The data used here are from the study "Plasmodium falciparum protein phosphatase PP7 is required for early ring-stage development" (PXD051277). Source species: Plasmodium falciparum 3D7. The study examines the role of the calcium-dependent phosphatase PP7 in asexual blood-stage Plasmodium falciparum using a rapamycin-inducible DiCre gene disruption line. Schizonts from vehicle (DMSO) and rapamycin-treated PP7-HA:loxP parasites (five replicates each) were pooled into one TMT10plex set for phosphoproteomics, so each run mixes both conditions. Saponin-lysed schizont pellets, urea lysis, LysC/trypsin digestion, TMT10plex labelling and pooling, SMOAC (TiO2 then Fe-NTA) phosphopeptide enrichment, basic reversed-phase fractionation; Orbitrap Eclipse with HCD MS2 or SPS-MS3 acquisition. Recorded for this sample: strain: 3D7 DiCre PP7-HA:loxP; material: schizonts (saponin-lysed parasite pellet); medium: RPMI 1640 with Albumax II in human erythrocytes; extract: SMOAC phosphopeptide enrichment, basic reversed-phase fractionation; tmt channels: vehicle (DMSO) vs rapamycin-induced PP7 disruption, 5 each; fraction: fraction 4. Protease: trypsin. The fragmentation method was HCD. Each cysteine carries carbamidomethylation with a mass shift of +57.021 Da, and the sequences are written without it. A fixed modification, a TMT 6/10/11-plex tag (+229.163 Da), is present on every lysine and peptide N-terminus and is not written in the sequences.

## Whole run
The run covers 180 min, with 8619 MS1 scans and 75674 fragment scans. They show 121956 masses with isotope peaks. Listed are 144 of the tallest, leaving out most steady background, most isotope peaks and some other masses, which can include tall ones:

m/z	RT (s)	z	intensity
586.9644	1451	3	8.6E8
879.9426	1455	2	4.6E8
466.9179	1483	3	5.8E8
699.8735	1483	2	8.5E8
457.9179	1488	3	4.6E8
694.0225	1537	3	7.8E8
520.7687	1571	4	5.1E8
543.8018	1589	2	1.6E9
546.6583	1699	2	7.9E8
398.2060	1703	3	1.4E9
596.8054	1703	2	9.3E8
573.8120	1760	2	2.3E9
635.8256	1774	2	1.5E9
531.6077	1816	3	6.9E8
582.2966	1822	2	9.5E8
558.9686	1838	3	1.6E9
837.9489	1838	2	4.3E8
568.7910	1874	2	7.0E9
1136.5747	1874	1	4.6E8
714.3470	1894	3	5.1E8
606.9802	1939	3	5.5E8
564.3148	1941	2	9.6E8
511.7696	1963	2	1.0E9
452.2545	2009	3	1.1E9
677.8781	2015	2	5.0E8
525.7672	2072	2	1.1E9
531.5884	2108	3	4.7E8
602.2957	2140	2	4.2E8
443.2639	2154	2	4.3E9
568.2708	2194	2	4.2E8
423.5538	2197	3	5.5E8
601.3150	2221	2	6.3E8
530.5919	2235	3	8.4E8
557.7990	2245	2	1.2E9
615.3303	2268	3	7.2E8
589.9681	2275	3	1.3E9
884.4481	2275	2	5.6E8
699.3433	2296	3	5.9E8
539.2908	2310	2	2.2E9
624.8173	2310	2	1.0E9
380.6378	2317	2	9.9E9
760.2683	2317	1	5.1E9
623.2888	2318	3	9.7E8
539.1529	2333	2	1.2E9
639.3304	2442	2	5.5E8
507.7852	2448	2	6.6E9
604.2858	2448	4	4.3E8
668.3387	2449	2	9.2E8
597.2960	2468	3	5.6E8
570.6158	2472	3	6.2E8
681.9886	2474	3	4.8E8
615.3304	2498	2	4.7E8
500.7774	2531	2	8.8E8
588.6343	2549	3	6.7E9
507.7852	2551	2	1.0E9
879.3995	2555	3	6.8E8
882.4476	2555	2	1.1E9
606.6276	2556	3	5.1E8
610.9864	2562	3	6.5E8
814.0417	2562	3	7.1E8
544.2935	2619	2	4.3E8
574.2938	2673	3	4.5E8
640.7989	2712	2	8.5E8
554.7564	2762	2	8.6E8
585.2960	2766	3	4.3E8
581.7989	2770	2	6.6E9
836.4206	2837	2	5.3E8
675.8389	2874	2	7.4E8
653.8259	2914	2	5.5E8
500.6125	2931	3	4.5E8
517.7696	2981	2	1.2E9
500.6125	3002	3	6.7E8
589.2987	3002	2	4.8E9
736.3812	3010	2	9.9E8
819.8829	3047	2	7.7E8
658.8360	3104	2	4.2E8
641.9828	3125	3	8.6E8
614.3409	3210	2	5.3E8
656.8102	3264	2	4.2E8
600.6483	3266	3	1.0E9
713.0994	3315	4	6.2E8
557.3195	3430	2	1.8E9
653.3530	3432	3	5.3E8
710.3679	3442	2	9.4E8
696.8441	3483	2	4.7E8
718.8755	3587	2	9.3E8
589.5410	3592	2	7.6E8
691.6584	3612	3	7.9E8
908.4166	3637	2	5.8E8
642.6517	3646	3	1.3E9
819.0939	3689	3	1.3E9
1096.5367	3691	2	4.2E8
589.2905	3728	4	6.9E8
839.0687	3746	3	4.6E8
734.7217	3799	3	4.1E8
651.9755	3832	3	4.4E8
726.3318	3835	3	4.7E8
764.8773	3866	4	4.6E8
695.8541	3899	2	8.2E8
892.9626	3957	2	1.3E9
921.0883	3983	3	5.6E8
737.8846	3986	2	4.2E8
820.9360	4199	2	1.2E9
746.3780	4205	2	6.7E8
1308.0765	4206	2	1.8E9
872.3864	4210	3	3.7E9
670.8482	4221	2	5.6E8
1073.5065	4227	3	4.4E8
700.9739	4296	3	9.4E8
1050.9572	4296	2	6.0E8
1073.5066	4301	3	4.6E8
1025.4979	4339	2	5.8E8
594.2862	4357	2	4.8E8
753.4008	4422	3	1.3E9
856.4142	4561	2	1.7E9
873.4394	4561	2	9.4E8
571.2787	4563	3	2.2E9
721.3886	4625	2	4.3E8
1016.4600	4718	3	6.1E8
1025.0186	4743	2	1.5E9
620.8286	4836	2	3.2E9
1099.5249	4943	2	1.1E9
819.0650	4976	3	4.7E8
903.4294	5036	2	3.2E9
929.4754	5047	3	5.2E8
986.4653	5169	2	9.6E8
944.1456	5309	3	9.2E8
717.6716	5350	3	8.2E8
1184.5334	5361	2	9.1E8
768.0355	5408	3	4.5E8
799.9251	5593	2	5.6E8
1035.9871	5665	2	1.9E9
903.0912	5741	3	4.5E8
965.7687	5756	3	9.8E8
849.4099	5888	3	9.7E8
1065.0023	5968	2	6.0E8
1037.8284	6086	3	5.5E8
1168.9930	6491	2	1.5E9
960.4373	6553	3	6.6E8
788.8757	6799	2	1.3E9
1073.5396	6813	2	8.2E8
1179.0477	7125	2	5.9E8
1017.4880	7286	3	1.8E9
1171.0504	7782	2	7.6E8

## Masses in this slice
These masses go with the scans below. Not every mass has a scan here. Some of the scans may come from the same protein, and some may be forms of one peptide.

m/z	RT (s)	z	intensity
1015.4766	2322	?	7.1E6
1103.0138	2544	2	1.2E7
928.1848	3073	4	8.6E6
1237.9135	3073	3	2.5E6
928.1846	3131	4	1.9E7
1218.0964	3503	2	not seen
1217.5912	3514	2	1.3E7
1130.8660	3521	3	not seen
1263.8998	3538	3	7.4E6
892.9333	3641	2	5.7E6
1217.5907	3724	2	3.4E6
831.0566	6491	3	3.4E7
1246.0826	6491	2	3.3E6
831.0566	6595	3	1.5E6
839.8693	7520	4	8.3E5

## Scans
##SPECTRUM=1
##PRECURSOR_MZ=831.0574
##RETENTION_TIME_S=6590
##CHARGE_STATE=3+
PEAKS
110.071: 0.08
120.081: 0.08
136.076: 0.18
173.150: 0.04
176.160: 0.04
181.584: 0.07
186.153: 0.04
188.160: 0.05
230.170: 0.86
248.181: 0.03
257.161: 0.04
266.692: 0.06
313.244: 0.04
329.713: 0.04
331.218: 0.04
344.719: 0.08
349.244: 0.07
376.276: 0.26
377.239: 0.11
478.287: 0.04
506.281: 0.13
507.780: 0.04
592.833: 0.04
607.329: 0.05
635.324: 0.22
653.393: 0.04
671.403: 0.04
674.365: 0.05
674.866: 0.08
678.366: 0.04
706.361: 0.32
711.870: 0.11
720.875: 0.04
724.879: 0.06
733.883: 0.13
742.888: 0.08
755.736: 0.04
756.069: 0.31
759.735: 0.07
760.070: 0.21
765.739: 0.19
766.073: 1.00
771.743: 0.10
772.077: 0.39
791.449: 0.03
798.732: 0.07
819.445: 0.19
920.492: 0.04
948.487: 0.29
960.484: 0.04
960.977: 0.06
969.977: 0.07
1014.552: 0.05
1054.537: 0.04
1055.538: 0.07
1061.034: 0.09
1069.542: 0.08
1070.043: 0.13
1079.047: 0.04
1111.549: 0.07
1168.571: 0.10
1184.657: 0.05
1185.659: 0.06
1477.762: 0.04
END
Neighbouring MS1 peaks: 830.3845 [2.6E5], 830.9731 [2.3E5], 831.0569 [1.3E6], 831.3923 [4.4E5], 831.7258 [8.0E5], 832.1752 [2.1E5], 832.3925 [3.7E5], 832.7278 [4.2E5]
Best candidate: FEEALEYGIS(+79.97)QES(+79.97)SRK
Reliability: 0.45
Alternative assignments: FEEALEYGIS(+79.97)QESS(+79.97)RK (0.40); FEEALEYGISQES(+79.97)S(+79.97)RK (0.15)
Localization is not certain.
Ion assignments, taking the likeliest candidate: tag ion (230.170), b4 (706.361), b6 (948.487), y1 (376.276), b3 (635.324), b5 (819.445), immonium Y (136.076), b2 (506.281), b1 (377.239), b8 (1168.571), immonium F (120.081), y4-H3PO4^2 (344.719), a1 (349.244), b7 (1111.549), y2^2 (266.692), a3 (607.329), a2 (478.287), a4 (678.366), a6 (920.492), a5 (791.449)

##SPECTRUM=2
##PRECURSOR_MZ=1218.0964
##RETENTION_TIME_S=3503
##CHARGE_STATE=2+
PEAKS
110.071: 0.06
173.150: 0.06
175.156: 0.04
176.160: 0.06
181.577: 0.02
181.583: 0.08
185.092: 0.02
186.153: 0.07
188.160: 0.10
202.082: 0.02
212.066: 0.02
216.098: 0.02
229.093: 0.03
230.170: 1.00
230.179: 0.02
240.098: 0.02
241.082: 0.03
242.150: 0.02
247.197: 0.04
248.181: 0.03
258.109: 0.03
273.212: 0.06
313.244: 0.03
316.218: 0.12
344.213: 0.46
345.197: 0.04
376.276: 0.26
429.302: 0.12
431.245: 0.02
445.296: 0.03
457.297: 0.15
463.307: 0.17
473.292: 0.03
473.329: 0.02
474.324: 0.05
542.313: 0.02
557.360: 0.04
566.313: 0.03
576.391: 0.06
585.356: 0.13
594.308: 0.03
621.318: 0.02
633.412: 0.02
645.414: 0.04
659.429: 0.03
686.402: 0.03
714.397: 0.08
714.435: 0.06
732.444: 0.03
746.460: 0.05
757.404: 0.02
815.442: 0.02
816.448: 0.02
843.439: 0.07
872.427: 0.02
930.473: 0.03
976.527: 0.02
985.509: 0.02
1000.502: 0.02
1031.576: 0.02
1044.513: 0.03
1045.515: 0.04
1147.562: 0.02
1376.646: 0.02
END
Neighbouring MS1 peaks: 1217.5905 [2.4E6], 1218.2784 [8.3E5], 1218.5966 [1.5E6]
Best candidate: NLQEESNTTEQTSS(+79.97)LSK with an M+1 precursor
Reliability: 0.65
Alternative assignments: NLQEESNTTEQTS(+79.97)SLSK with an M+1 precursor (0.20)
Localization is not certain.
Ion assignments, taking the likeliest candidate: tag ion (230.170), b1 (344.213), y1 (376.276), y2 (463.307), b2 (457.297), b3 (585.356), a1 (316.218), a2 (429.302), b4 (714.397), b5 (843.439), y3 (576.391), b7+i (1045.515), y4-H3PO4 (645.414), a3 (557.360), b6 (930.473), a4 (686.402), b7 (1044.513), y2-H2O (445.296), QE internal (258.109), y5-H3PO4 (732.444), a5+i (816.448), QE-H2O internal (240.098), LQ internal (242.150), SN internal (202.082), a5 (815.442), NT internal (216.098)

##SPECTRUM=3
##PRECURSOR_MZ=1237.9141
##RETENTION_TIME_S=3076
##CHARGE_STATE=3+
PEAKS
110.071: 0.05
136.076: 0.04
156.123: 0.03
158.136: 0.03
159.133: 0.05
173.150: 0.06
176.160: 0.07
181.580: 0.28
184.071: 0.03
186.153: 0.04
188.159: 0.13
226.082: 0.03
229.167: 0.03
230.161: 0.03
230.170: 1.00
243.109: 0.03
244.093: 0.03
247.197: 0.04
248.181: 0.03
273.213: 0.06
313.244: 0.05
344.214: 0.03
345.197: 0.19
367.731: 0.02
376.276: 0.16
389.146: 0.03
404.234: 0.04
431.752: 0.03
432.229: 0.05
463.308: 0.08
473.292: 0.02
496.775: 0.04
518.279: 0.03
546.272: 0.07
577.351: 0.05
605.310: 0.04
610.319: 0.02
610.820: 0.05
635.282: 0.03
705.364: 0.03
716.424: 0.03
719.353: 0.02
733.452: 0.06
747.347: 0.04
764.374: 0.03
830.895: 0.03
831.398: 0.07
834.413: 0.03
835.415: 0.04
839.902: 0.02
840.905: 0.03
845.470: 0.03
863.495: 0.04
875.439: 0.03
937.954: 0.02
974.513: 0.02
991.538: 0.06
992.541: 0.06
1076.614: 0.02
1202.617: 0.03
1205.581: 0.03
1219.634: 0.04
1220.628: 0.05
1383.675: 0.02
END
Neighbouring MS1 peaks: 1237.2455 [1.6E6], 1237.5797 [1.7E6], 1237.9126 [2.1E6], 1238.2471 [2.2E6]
Best candidate: DSNSNKDS(+79.97)EENVNLNQYNDEERNSK with an M+2 precursor
Reliability: 0.95
Alternative assignments: DSNSNKDSEENVNLNQY(+79.97)NDEERNSK with an M+2 precursor (0.05)
Localization is not certain.
Ion assignments, taking the likeliest candidate: tag ion (230.170), b1 (345.197), y1 (376.276), y2 (463.308), b3 (546.272), b11-H3PO4^2+i (831.398), y4 (733.452), y6+i (992.541), y6 (991.538), b7^2+i (610.820), b7+i (1220.628), b2 (432.229), y3 (577.351), b7 (1219.634), immonium Y (136.076), b5 (747.347), a2 (404.234), y5-NH3 (845.470), y4-NH3 (716.424), b11-H3PO4^2 (830.895), a3 (518.279), b7-NH3 (1202.617), y5^2 (431.752), a5 (719.353), y6-NH3 (974.513), y9 (1383.675), b7^2 (610.319)

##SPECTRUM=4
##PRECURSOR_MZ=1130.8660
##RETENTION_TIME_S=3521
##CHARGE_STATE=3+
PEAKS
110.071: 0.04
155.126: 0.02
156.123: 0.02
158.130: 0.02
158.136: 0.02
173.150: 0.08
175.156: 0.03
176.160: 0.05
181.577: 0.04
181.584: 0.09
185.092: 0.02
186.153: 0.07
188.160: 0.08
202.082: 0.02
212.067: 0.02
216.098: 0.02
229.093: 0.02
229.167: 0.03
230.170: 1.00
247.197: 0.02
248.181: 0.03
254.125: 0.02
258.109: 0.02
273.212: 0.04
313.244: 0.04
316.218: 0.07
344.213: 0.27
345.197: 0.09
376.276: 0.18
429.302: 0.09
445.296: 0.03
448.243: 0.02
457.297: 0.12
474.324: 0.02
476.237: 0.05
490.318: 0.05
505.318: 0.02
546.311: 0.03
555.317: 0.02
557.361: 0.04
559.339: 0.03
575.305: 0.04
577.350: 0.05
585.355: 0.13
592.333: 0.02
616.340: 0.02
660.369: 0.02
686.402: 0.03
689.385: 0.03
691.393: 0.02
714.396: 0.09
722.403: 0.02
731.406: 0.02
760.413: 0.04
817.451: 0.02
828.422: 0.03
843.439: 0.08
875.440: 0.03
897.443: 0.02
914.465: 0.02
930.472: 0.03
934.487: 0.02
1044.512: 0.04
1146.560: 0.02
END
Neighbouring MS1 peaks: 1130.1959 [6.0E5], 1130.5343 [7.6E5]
Best candidate: NLQEESNTTEQTS(+79.97)SLSKDS(+79.97)NSNK with an M+2 precursor
Reliability: 0.20
Alternative assignments: NLQEESNTTEQTSS(+79.97)LSKDS(+79.97)NSNK with an M+2 precursor (0.20); NLQEESNTT(+79.97)EQTSSLSKDS(+79.97)NSNK with an M+2 precursor (0.15); NLQEESNT(+79.97)TEQTSSLSKDS(+79.97)NSNK with an M+2 precursor (0.15)
Localization is not certain.
Ion assignments, taking the likeliest candidate: tag ion (230.170), b1 (344.213), y1 (376.276), b3 (585.355), b2 (457.297), b4 (714.396), a2 (429.302), b5 (843.439), a1 (316.218), y2 (490.318), y3 (577.350), b7 (1044.512), a3 (557.361), y5-H3PO4 (760.413), b6 (930.472), a4 (686.402), y6-H3PO4 (875.440), y3-H2O (559.339), y8-H3PO4^2 (660.369), y4 (691.393)

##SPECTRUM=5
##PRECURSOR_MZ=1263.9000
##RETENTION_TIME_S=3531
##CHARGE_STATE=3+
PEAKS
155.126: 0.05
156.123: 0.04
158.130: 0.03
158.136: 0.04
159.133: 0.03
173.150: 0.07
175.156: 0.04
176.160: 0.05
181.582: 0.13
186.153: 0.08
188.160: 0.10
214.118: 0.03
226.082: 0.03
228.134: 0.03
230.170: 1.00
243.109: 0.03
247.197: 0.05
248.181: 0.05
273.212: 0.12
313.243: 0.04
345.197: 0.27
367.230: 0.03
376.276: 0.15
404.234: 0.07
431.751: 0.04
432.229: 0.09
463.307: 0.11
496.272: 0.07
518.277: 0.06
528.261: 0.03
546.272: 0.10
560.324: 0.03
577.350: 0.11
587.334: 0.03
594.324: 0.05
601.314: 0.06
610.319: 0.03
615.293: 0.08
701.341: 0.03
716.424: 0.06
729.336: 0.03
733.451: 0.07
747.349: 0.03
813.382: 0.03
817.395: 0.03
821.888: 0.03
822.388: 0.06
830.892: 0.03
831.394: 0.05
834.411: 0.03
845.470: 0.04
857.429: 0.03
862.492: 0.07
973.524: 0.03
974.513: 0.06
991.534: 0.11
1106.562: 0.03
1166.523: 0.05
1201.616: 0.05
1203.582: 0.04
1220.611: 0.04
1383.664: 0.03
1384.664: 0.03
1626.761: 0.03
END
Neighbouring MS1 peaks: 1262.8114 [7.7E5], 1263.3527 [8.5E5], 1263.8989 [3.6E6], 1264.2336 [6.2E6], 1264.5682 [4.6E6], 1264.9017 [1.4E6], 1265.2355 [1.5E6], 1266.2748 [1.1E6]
Best candidate: DSNS(+79.97)NKDS(+79.97)EENVNLNQYNDEERNSK
Reliability: 0.90
Alternative assignments: DSNS(+79.97)NKDSEENVNLNQY(+79.97)NDEERNSK (0.05)
Localization is not certain.
Ion assignments, taking the likeliest candidate: tag ion (230.170), b1 (345.197), y1 (376.276), y2 (463.307), y6 (991.534), y3 (577.350), b3 (546.272), b2 (432.229), b4-H3PO4 (615.293), y5 (862.492), a2 (404.234), y4 (733.451), y6^2 (496.272), y4-NH3 (716.424), a3 (518.277), b7-H3PO4^2 (601.314), y6-NH3 (974.513), b7-H3PO4 (1201.616), y5^2 (431.751), y5-NH3 (845.470), y8 (1220.611), y8-NH3 (1203.582), y4^2 (367.230), NQ internal (243.109), y9+i (1384.664), NV internal (214.118), b5-H3PO4 (729.336), y6-H2O (973.524), y11^2 (813.382), y9 (1383.664), b3-H2O (528.261), NL internal (228.134), y7 (1106.562), NKD internal (587.334), y3-NH3 (560.324)

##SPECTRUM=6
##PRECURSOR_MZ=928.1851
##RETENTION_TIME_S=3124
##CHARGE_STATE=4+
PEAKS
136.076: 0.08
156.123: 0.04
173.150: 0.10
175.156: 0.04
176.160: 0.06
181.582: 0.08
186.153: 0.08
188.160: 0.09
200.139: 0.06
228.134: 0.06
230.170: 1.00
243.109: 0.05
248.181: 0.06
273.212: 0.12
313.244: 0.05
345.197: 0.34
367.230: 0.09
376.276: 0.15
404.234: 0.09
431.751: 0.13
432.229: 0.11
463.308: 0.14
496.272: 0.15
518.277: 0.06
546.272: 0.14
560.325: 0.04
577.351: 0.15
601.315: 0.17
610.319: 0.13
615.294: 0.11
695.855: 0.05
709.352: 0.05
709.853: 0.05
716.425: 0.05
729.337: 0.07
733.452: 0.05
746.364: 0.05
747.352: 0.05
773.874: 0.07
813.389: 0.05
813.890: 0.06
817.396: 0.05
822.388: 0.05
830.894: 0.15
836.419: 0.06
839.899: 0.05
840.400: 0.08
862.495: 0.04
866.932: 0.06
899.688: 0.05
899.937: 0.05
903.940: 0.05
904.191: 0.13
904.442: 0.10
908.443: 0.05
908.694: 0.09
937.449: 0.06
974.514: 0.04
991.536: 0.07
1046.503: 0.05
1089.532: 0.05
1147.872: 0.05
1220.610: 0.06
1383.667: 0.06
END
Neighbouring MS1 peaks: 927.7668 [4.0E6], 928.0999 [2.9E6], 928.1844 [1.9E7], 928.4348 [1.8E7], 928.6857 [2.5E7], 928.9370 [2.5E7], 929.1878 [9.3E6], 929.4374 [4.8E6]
Compared with scan 5, the neutral mass is about 79.97 Da lighter. Recurring here: that scan's y4^2, y5, y5^2, y6, y6^2, y8, y9 and y11^2.
Best candidate: DSNSNKDS(+79.97)EENVNLNQYNDEERNSK
Reliability: 0.60
Alternative assignments: DSNS(+79.97)NKDSEENVNLNQYNDEERNSK (0.35)
Localization is not certain.
Ion assignments, taking the likeliest candidate: tag ion (230.170), b1 (345.197), b7-H2O^2 (601.315), b11-H3PO4^2 (830.894), y6^2 (496.272), y1 (376.276), y3 (577.351), b3 (546.272), y2 (463.308), b7^2 (610.319), y5^2 (431.751), b4-H2O (615.294), b2 (432.229), a2 (404.234), y4^2 (367.230), immonium Y (136.076), y6 (991.536), b5-H2O (729.337), b10-H3PO4^2 (773.874), b13-H3PO4^2 (937.449), a3 (518.277), NL internal (228.134), y9 (1383.667), y11^2+i (813.890), y8 (1220.610), NL-CO internal (200.139), b9-H3PO4^2+i (709.853), b5 (747.352), y4-NH3 (716.425), y7-NH3 (1089.532), b9-H3PO4^2 (709.352), NQ internal (243.109), y4 (733.452), y11^2 (813.389), y5 (862.495), y3-NH3 (560.325), y6-NH3 (974.514)

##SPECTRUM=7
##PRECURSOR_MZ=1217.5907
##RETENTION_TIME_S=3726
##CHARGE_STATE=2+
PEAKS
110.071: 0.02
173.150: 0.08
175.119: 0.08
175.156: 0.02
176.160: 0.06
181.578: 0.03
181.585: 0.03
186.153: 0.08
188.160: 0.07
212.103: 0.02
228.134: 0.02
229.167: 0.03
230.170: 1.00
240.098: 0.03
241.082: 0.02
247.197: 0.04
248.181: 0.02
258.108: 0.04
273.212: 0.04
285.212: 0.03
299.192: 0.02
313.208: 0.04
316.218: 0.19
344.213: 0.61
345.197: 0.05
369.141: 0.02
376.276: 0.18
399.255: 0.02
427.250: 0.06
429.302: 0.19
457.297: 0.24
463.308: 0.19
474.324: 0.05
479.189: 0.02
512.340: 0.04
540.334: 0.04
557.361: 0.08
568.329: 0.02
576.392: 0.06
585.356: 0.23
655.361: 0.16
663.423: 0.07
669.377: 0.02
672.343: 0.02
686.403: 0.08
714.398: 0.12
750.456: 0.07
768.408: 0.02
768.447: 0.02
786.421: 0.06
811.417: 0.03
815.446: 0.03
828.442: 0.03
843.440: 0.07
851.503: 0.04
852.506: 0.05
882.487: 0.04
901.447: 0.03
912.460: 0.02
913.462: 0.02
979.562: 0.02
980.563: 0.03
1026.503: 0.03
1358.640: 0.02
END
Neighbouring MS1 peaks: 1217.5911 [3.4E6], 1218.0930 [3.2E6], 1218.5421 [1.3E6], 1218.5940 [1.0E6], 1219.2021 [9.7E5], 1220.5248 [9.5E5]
Best candidate: NLQEES(+79.97)NTTEQTSSLSK
Reliability: 0.65
Alternative assignments: NLQEESNT(+79.97)TEQTSSLSK (0.15); NLQEESNTT(+79.97)EQTSSLSK (0.15)
Localization is not certain.
Ion assignments, taking the likeliest candidate: tag ion (230.170), b1 (344.213), b2 (457.297), b3 (585.356), a2 (429.302), a1 (316.218), y2 (463.308), y1 (376.276), b4 (714.398), a3 (557.361), a4 (686.403), y5 (750.456), b5 (843.440), y4 (663.423), y3 (576.392), y6+i (852.506), y6 (851.503), QE internal (258.108), b7-H3PO4 (1026.503), a5 (815.446), QE-H2O internal (240.098), y7+i (980.563), b6-H3PO4+i (913.462), b6-H3PO4 (912.460), y7 (979.562), b3-NH3 (568.329)

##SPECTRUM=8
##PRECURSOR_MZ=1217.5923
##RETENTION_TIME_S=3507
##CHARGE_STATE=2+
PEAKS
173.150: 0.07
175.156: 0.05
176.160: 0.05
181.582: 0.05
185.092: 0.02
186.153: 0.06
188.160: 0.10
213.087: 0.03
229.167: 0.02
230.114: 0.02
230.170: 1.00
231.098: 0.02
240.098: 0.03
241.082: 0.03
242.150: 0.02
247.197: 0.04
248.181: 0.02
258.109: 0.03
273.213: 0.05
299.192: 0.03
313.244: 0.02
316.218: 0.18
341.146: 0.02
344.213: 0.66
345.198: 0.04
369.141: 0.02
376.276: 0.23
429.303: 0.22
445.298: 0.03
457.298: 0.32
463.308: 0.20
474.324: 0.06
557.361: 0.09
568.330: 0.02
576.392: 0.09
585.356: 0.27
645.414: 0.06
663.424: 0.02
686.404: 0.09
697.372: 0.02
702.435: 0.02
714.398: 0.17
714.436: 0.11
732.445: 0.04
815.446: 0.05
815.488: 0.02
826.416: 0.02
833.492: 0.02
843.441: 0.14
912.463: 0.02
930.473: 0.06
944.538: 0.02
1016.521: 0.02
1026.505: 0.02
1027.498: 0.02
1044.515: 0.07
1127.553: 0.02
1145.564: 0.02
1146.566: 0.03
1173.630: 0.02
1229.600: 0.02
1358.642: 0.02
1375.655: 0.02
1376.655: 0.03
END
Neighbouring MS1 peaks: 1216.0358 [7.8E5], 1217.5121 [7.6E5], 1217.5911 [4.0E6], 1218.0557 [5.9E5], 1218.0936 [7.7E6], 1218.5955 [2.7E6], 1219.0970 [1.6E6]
Best candidate: NLQEESNTTEQTS(+79.97)SLSK
Reliability: 0.65
Alternative assignments: NLQEESNTTEQTSS(+79.97)LSK (0.25); NLQEESNTTEQT(+79.97)SSLSK (0.10)
Localization is not certain.
Ion assignments, taking the likeliest candidate: tag ion (230.170), b1 (344.213), b2 (457.298), b3 (585.356), y1 (376.276), a2 (429.303), y2 (463.308), a1 (316.218), b4 (714.398), b5 (843.441), a4 (686.404), y3 (576.392), a3 (557.361), b7 (1044.515), y4-H2O (645.414), b6 (930.473), a5 (815.446), y5-H3PO4 (732.445), QE-H2O internal (240.098), b10+i (1376.655), b8+i (1146.566), y2-H2O (445.298), QE internal (258.109), TE-H2O internal (213.087), b8 (1145.564), b5-NH3 (826.416), QT internal (230.114), b10 (1375.655), a7 (1016.521), b4-NH3 (697.372), b8-H2O (1127.553), b7-NH3 (1027.498), y6-H3PO4 (833.492), y4 (663.424), LQ internal (242.150), b3-NH3 (568.330), b6-H2O (912.463), TE internal (231.098), b7-H2O (1026.505)

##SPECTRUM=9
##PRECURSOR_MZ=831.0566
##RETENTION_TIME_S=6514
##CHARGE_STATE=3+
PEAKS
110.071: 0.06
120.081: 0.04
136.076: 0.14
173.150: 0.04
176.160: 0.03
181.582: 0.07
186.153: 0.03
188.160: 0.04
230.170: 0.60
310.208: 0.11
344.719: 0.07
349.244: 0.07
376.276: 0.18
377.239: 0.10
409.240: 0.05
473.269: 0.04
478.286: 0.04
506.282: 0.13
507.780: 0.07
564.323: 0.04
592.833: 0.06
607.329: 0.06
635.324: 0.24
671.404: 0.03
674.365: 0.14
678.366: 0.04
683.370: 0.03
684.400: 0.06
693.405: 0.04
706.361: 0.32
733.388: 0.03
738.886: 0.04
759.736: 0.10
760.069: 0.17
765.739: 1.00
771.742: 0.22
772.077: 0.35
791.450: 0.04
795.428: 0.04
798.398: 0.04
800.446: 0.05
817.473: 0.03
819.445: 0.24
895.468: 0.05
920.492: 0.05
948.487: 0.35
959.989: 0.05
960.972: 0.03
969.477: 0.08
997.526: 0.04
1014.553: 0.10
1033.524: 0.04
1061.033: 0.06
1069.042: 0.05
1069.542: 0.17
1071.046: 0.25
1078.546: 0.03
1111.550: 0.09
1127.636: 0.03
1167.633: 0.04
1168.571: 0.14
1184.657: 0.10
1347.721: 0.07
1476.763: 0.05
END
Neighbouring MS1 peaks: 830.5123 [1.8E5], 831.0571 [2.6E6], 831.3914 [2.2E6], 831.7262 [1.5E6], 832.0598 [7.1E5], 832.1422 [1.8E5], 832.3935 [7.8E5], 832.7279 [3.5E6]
Best candidate: FEEALEYGIS(+79.97)QES(+79.97)SRK
Reliability: 0.85
Alternative assignments: FEEALEYGIS(+79.97)QESS(+79.97)RK (0.15)
Localization is not certain.
Ion assignments, taking the likeliest candidate: tag ion (230.170), b6 (948.487), b4 (706.361), b3 (635.324), b5 (819.445), y1 (376.276), b8 (1168.571), immonium Y (136.076), b2 (506.282), y3^2 (310.208), b1 (377.239), b7 (1111.550), y4-H3PO4^2 (344.719), a1 (349.244), a3 (607.329), y5-H3PO4^2 (409.240), a6 (920.492), a2 (478.286), immonium F (120.081), y6-H3PO4^2 (473.269), a5 (791.450), a4 (678.366), prec-H3PO4^3 (798.398), y5-H3PO4 (817.473)

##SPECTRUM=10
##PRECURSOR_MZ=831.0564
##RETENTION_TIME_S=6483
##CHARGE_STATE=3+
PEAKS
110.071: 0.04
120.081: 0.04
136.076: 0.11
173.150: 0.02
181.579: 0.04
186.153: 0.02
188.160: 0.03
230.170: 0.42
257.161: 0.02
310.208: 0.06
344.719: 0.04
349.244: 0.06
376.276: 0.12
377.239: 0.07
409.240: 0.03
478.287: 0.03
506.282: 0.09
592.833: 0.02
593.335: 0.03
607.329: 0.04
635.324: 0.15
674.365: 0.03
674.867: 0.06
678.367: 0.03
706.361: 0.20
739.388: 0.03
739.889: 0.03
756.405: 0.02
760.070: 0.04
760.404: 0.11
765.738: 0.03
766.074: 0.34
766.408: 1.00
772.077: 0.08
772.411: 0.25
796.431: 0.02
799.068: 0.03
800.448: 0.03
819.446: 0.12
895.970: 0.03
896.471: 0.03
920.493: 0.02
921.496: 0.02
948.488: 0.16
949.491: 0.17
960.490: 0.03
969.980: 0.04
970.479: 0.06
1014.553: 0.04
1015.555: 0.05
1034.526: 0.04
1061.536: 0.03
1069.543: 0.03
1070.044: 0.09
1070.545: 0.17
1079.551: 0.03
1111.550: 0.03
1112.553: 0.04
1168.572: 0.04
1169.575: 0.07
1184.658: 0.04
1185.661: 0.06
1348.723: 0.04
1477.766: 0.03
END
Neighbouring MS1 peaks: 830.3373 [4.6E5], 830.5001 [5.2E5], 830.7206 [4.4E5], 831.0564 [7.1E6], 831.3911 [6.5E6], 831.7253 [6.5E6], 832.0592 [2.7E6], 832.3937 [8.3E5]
Same precursor as scan 9. The peaks in common include that scan's b3, b4, b5, b6, b7, b8, y1 and y3^2.
Best candidate: FEEALEYGIS(+79.97)QES(+79.97)SRK
Reliability: 0.80
Alternative assignments: FEEALEYGIS(+79.97)QESS(+79.97)RK (0.15)
Localization is not certain.
Ion assignments, taking the likeliest candidate: tag ion (230.170), b4 (706.361), b6+i (949.491), b6 (948.488), b3 (635.324), y1 (376.276), b5 (819.446), immonium Y (136.076), b2 (506.282), b1 (377.239), y3^2 (310.208), a1 (349.244), y4-H3PO4^2 (344.719), a3 (607.329), b8 (1168.572), immonium F (120.081), a2 (478.287), y5-H3PO4^2 (409.240), a4 (678.367), b7 (1111.550), a6+i (921.496), a6 (920.493)

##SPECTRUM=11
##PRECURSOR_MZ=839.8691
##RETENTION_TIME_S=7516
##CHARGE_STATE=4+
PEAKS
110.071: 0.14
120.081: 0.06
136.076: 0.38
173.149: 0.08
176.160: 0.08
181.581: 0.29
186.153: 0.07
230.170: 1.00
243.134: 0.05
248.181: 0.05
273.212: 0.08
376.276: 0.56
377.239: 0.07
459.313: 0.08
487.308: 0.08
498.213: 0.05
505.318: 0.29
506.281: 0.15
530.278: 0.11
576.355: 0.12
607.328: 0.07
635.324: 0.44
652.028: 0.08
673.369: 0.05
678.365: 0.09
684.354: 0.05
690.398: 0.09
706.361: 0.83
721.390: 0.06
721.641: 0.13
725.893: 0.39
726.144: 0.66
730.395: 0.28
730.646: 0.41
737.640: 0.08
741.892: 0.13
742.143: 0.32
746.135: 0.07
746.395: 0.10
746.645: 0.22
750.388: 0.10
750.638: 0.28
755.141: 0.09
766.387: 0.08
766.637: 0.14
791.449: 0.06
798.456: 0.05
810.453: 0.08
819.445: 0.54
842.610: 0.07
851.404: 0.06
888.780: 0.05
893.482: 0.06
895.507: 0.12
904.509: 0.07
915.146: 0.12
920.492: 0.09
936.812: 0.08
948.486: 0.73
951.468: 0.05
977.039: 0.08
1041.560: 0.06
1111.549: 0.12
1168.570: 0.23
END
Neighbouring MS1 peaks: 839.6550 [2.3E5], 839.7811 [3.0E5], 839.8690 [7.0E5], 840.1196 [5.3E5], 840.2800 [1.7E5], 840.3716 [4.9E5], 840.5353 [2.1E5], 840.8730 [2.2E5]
Compared with scan 9, this peptide measures about 865.30 Da heavier. The peaks in common include scan 9's b2, b3, b4, b5, b6, b7, b8 and y1.
Best candidate: FEEALEYGIS(+79.97)QES(+79.97)S(+79.97)RKNS(+79.97)M(+15.99)K
Reliability: 0.80
Ion assignments: tag ion (230.170), b4 (706.361), b6 (948.486), y1 (376.276), b5 (819.445), b3 (635.324), immonium Y (136.076), b8 (1168.570), b2 (506.281), b7 (1111.549), a4 (678.365), a6 (920.492), y2-CH4SO (459.313), b1 (377.239), a3 (607.328), a5 (791.449), immonium F (120.081)

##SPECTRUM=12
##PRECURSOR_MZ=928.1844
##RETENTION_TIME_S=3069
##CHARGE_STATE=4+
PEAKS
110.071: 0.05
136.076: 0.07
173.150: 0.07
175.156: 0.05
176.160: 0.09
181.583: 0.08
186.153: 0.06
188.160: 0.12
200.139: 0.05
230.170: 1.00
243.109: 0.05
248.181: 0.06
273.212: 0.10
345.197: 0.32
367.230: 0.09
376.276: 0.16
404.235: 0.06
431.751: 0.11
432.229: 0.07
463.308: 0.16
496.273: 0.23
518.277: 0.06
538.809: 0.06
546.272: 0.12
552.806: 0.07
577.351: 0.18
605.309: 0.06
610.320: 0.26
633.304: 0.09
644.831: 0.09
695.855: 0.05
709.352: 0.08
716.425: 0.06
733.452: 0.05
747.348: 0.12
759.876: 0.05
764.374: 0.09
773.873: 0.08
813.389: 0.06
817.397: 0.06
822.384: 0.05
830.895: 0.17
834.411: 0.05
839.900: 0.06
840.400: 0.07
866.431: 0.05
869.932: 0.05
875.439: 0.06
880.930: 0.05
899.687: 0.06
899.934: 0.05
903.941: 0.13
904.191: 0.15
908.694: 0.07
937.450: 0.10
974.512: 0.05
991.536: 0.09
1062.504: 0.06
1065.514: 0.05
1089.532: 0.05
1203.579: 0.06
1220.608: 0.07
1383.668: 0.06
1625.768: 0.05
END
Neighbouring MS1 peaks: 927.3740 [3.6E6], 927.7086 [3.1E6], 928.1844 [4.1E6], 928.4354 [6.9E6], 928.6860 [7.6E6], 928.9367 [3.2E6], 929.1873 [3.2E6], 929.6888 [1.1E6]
Relative to scan 5, this peptide measures about 79.97 Da lighter. Recurring here: that scan's y4, y4^2, y5^2, y6, y6^2, y8, y9 and y11^2.
Best candidate: DSNSNKDS(+79.97)EENVNLNQYNDEERNSK
Reliability: 0.99
Ion assignments: tag ion (230.170), b1 (345.197), b7^2 (610.320), y6^2 (496.273), y3 (577.351), b11-H3PO4^2 (830.895), y1 (376.276), y2 (463.308), b3 (546.272), b5 (747.348), y5^2 (431.751), b13-H3PO4^2 (937.450), y4^2 (367.230), b4 (633.304), y6 (991.536), b8-H3PO4^2 (644.831), b9-H3PO4^2 (709.352), b10-H3PO4^2 (773.873), b6^2 (552.806), b2 (432.229), immonium Y (136.076), y8 (1220.608), a2 (404.235), y11^2 (813.389), y9 (1383.668), a3 (518.277), a4 (605.309), y8-NH3 (1203.579), y4-NH3 (716.425), y11 (1625.768), y4 (733.452), y7-NH3 (1089.532), y6-NH3 (974.512), y12^2 (869.932), NQ internal (243.109)

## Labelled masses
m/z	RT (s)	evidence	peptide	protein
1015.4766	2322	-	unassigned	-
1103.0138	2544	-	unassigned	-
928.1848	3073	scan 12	DSNSNKDS(+79.97)EENVNLNQYNDEERNSK	Kelch domain-containing protein, putative (Q8IKF6)
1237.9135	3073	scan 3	DSNSNKDS(+79.97)EENVNLNQYNDEERNSK with an M+2 precursor (site uncertain)	Kelch domain-containing protein, putative (Q8IKF6)
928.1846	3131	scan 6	DSNSNKDS(+79.97)EENVNLNQYNDEERNSK (site uncertain)	Kelch domain-containing protein, putative (Q8IKF6)
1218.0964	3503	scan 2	NLQEESNTTEQTSS(+79.97)LSK with an M+1 precursor (site uncertain)	Kelch domain-containing protein, putative (Q8IKF6)
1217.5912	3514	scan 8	NLQEESNTTEQTS(+79.97)SLSK (site uncertain)	Kelch domain-containing protein, putative (Q8IKF6)
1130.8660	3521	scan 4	NLQEESNTTEQTS(+79.97)SLSKDS(+79.97)NSNK with an M+2 precursor (only a guess)	Kelch domain-containing protein, putative (Q8IKF6), if the peptide is right
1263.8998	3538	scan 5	DSNS(+79.97)NKDS(+79.97)EENVNLNQYNDEERNSK (site uncertain)	Kelch domain-containing protein, putative (Q8IKF6)
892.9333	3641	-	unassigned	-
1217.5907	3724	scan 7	NLQEES(+79.97)NTTEQTSSLSK (site uncertain)	Kelch domain-containing protein, putative (Q8IKF6)
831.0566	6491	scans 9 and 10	FEEALEYGIS(+79.97)QES(+79.97)SRK (site uncertain)	Kelch domain-containing protein, putative (Q8IKF6)
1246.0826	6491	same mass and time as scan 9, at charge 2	FEEALEYGIS(+79.97)QES(+79.97)SRK (site uncertain)	Kelch domain-containing protein, putative (Q8IKF6)
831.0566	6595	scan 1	FEEALEYGIS(+79.97)QES(+79.97)SRK (site uncertain)	Kelch domain-containing protein, putative (Q8IKF6)
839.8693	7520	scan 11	FEEALEYGIS(+79.97)QES(+79.97)S(+79.97)RKNS(+79.97)M(+15.99)K (uncertain)	Kelch domain-containing protein, putative (Q8IKF6), if the peptide is right

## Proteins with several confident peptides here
- Scans 1, 2, 3, 5, 6, 7, 8, 9, 10 and 12: 3 peptides of Kelch domain-containing protein, putative (PF3D7_1468100, Q8IKF6). These scans cover residues 1877-1918 and 1965-1980 of its 2558 residues. Scans 4 and 11 may belong here too.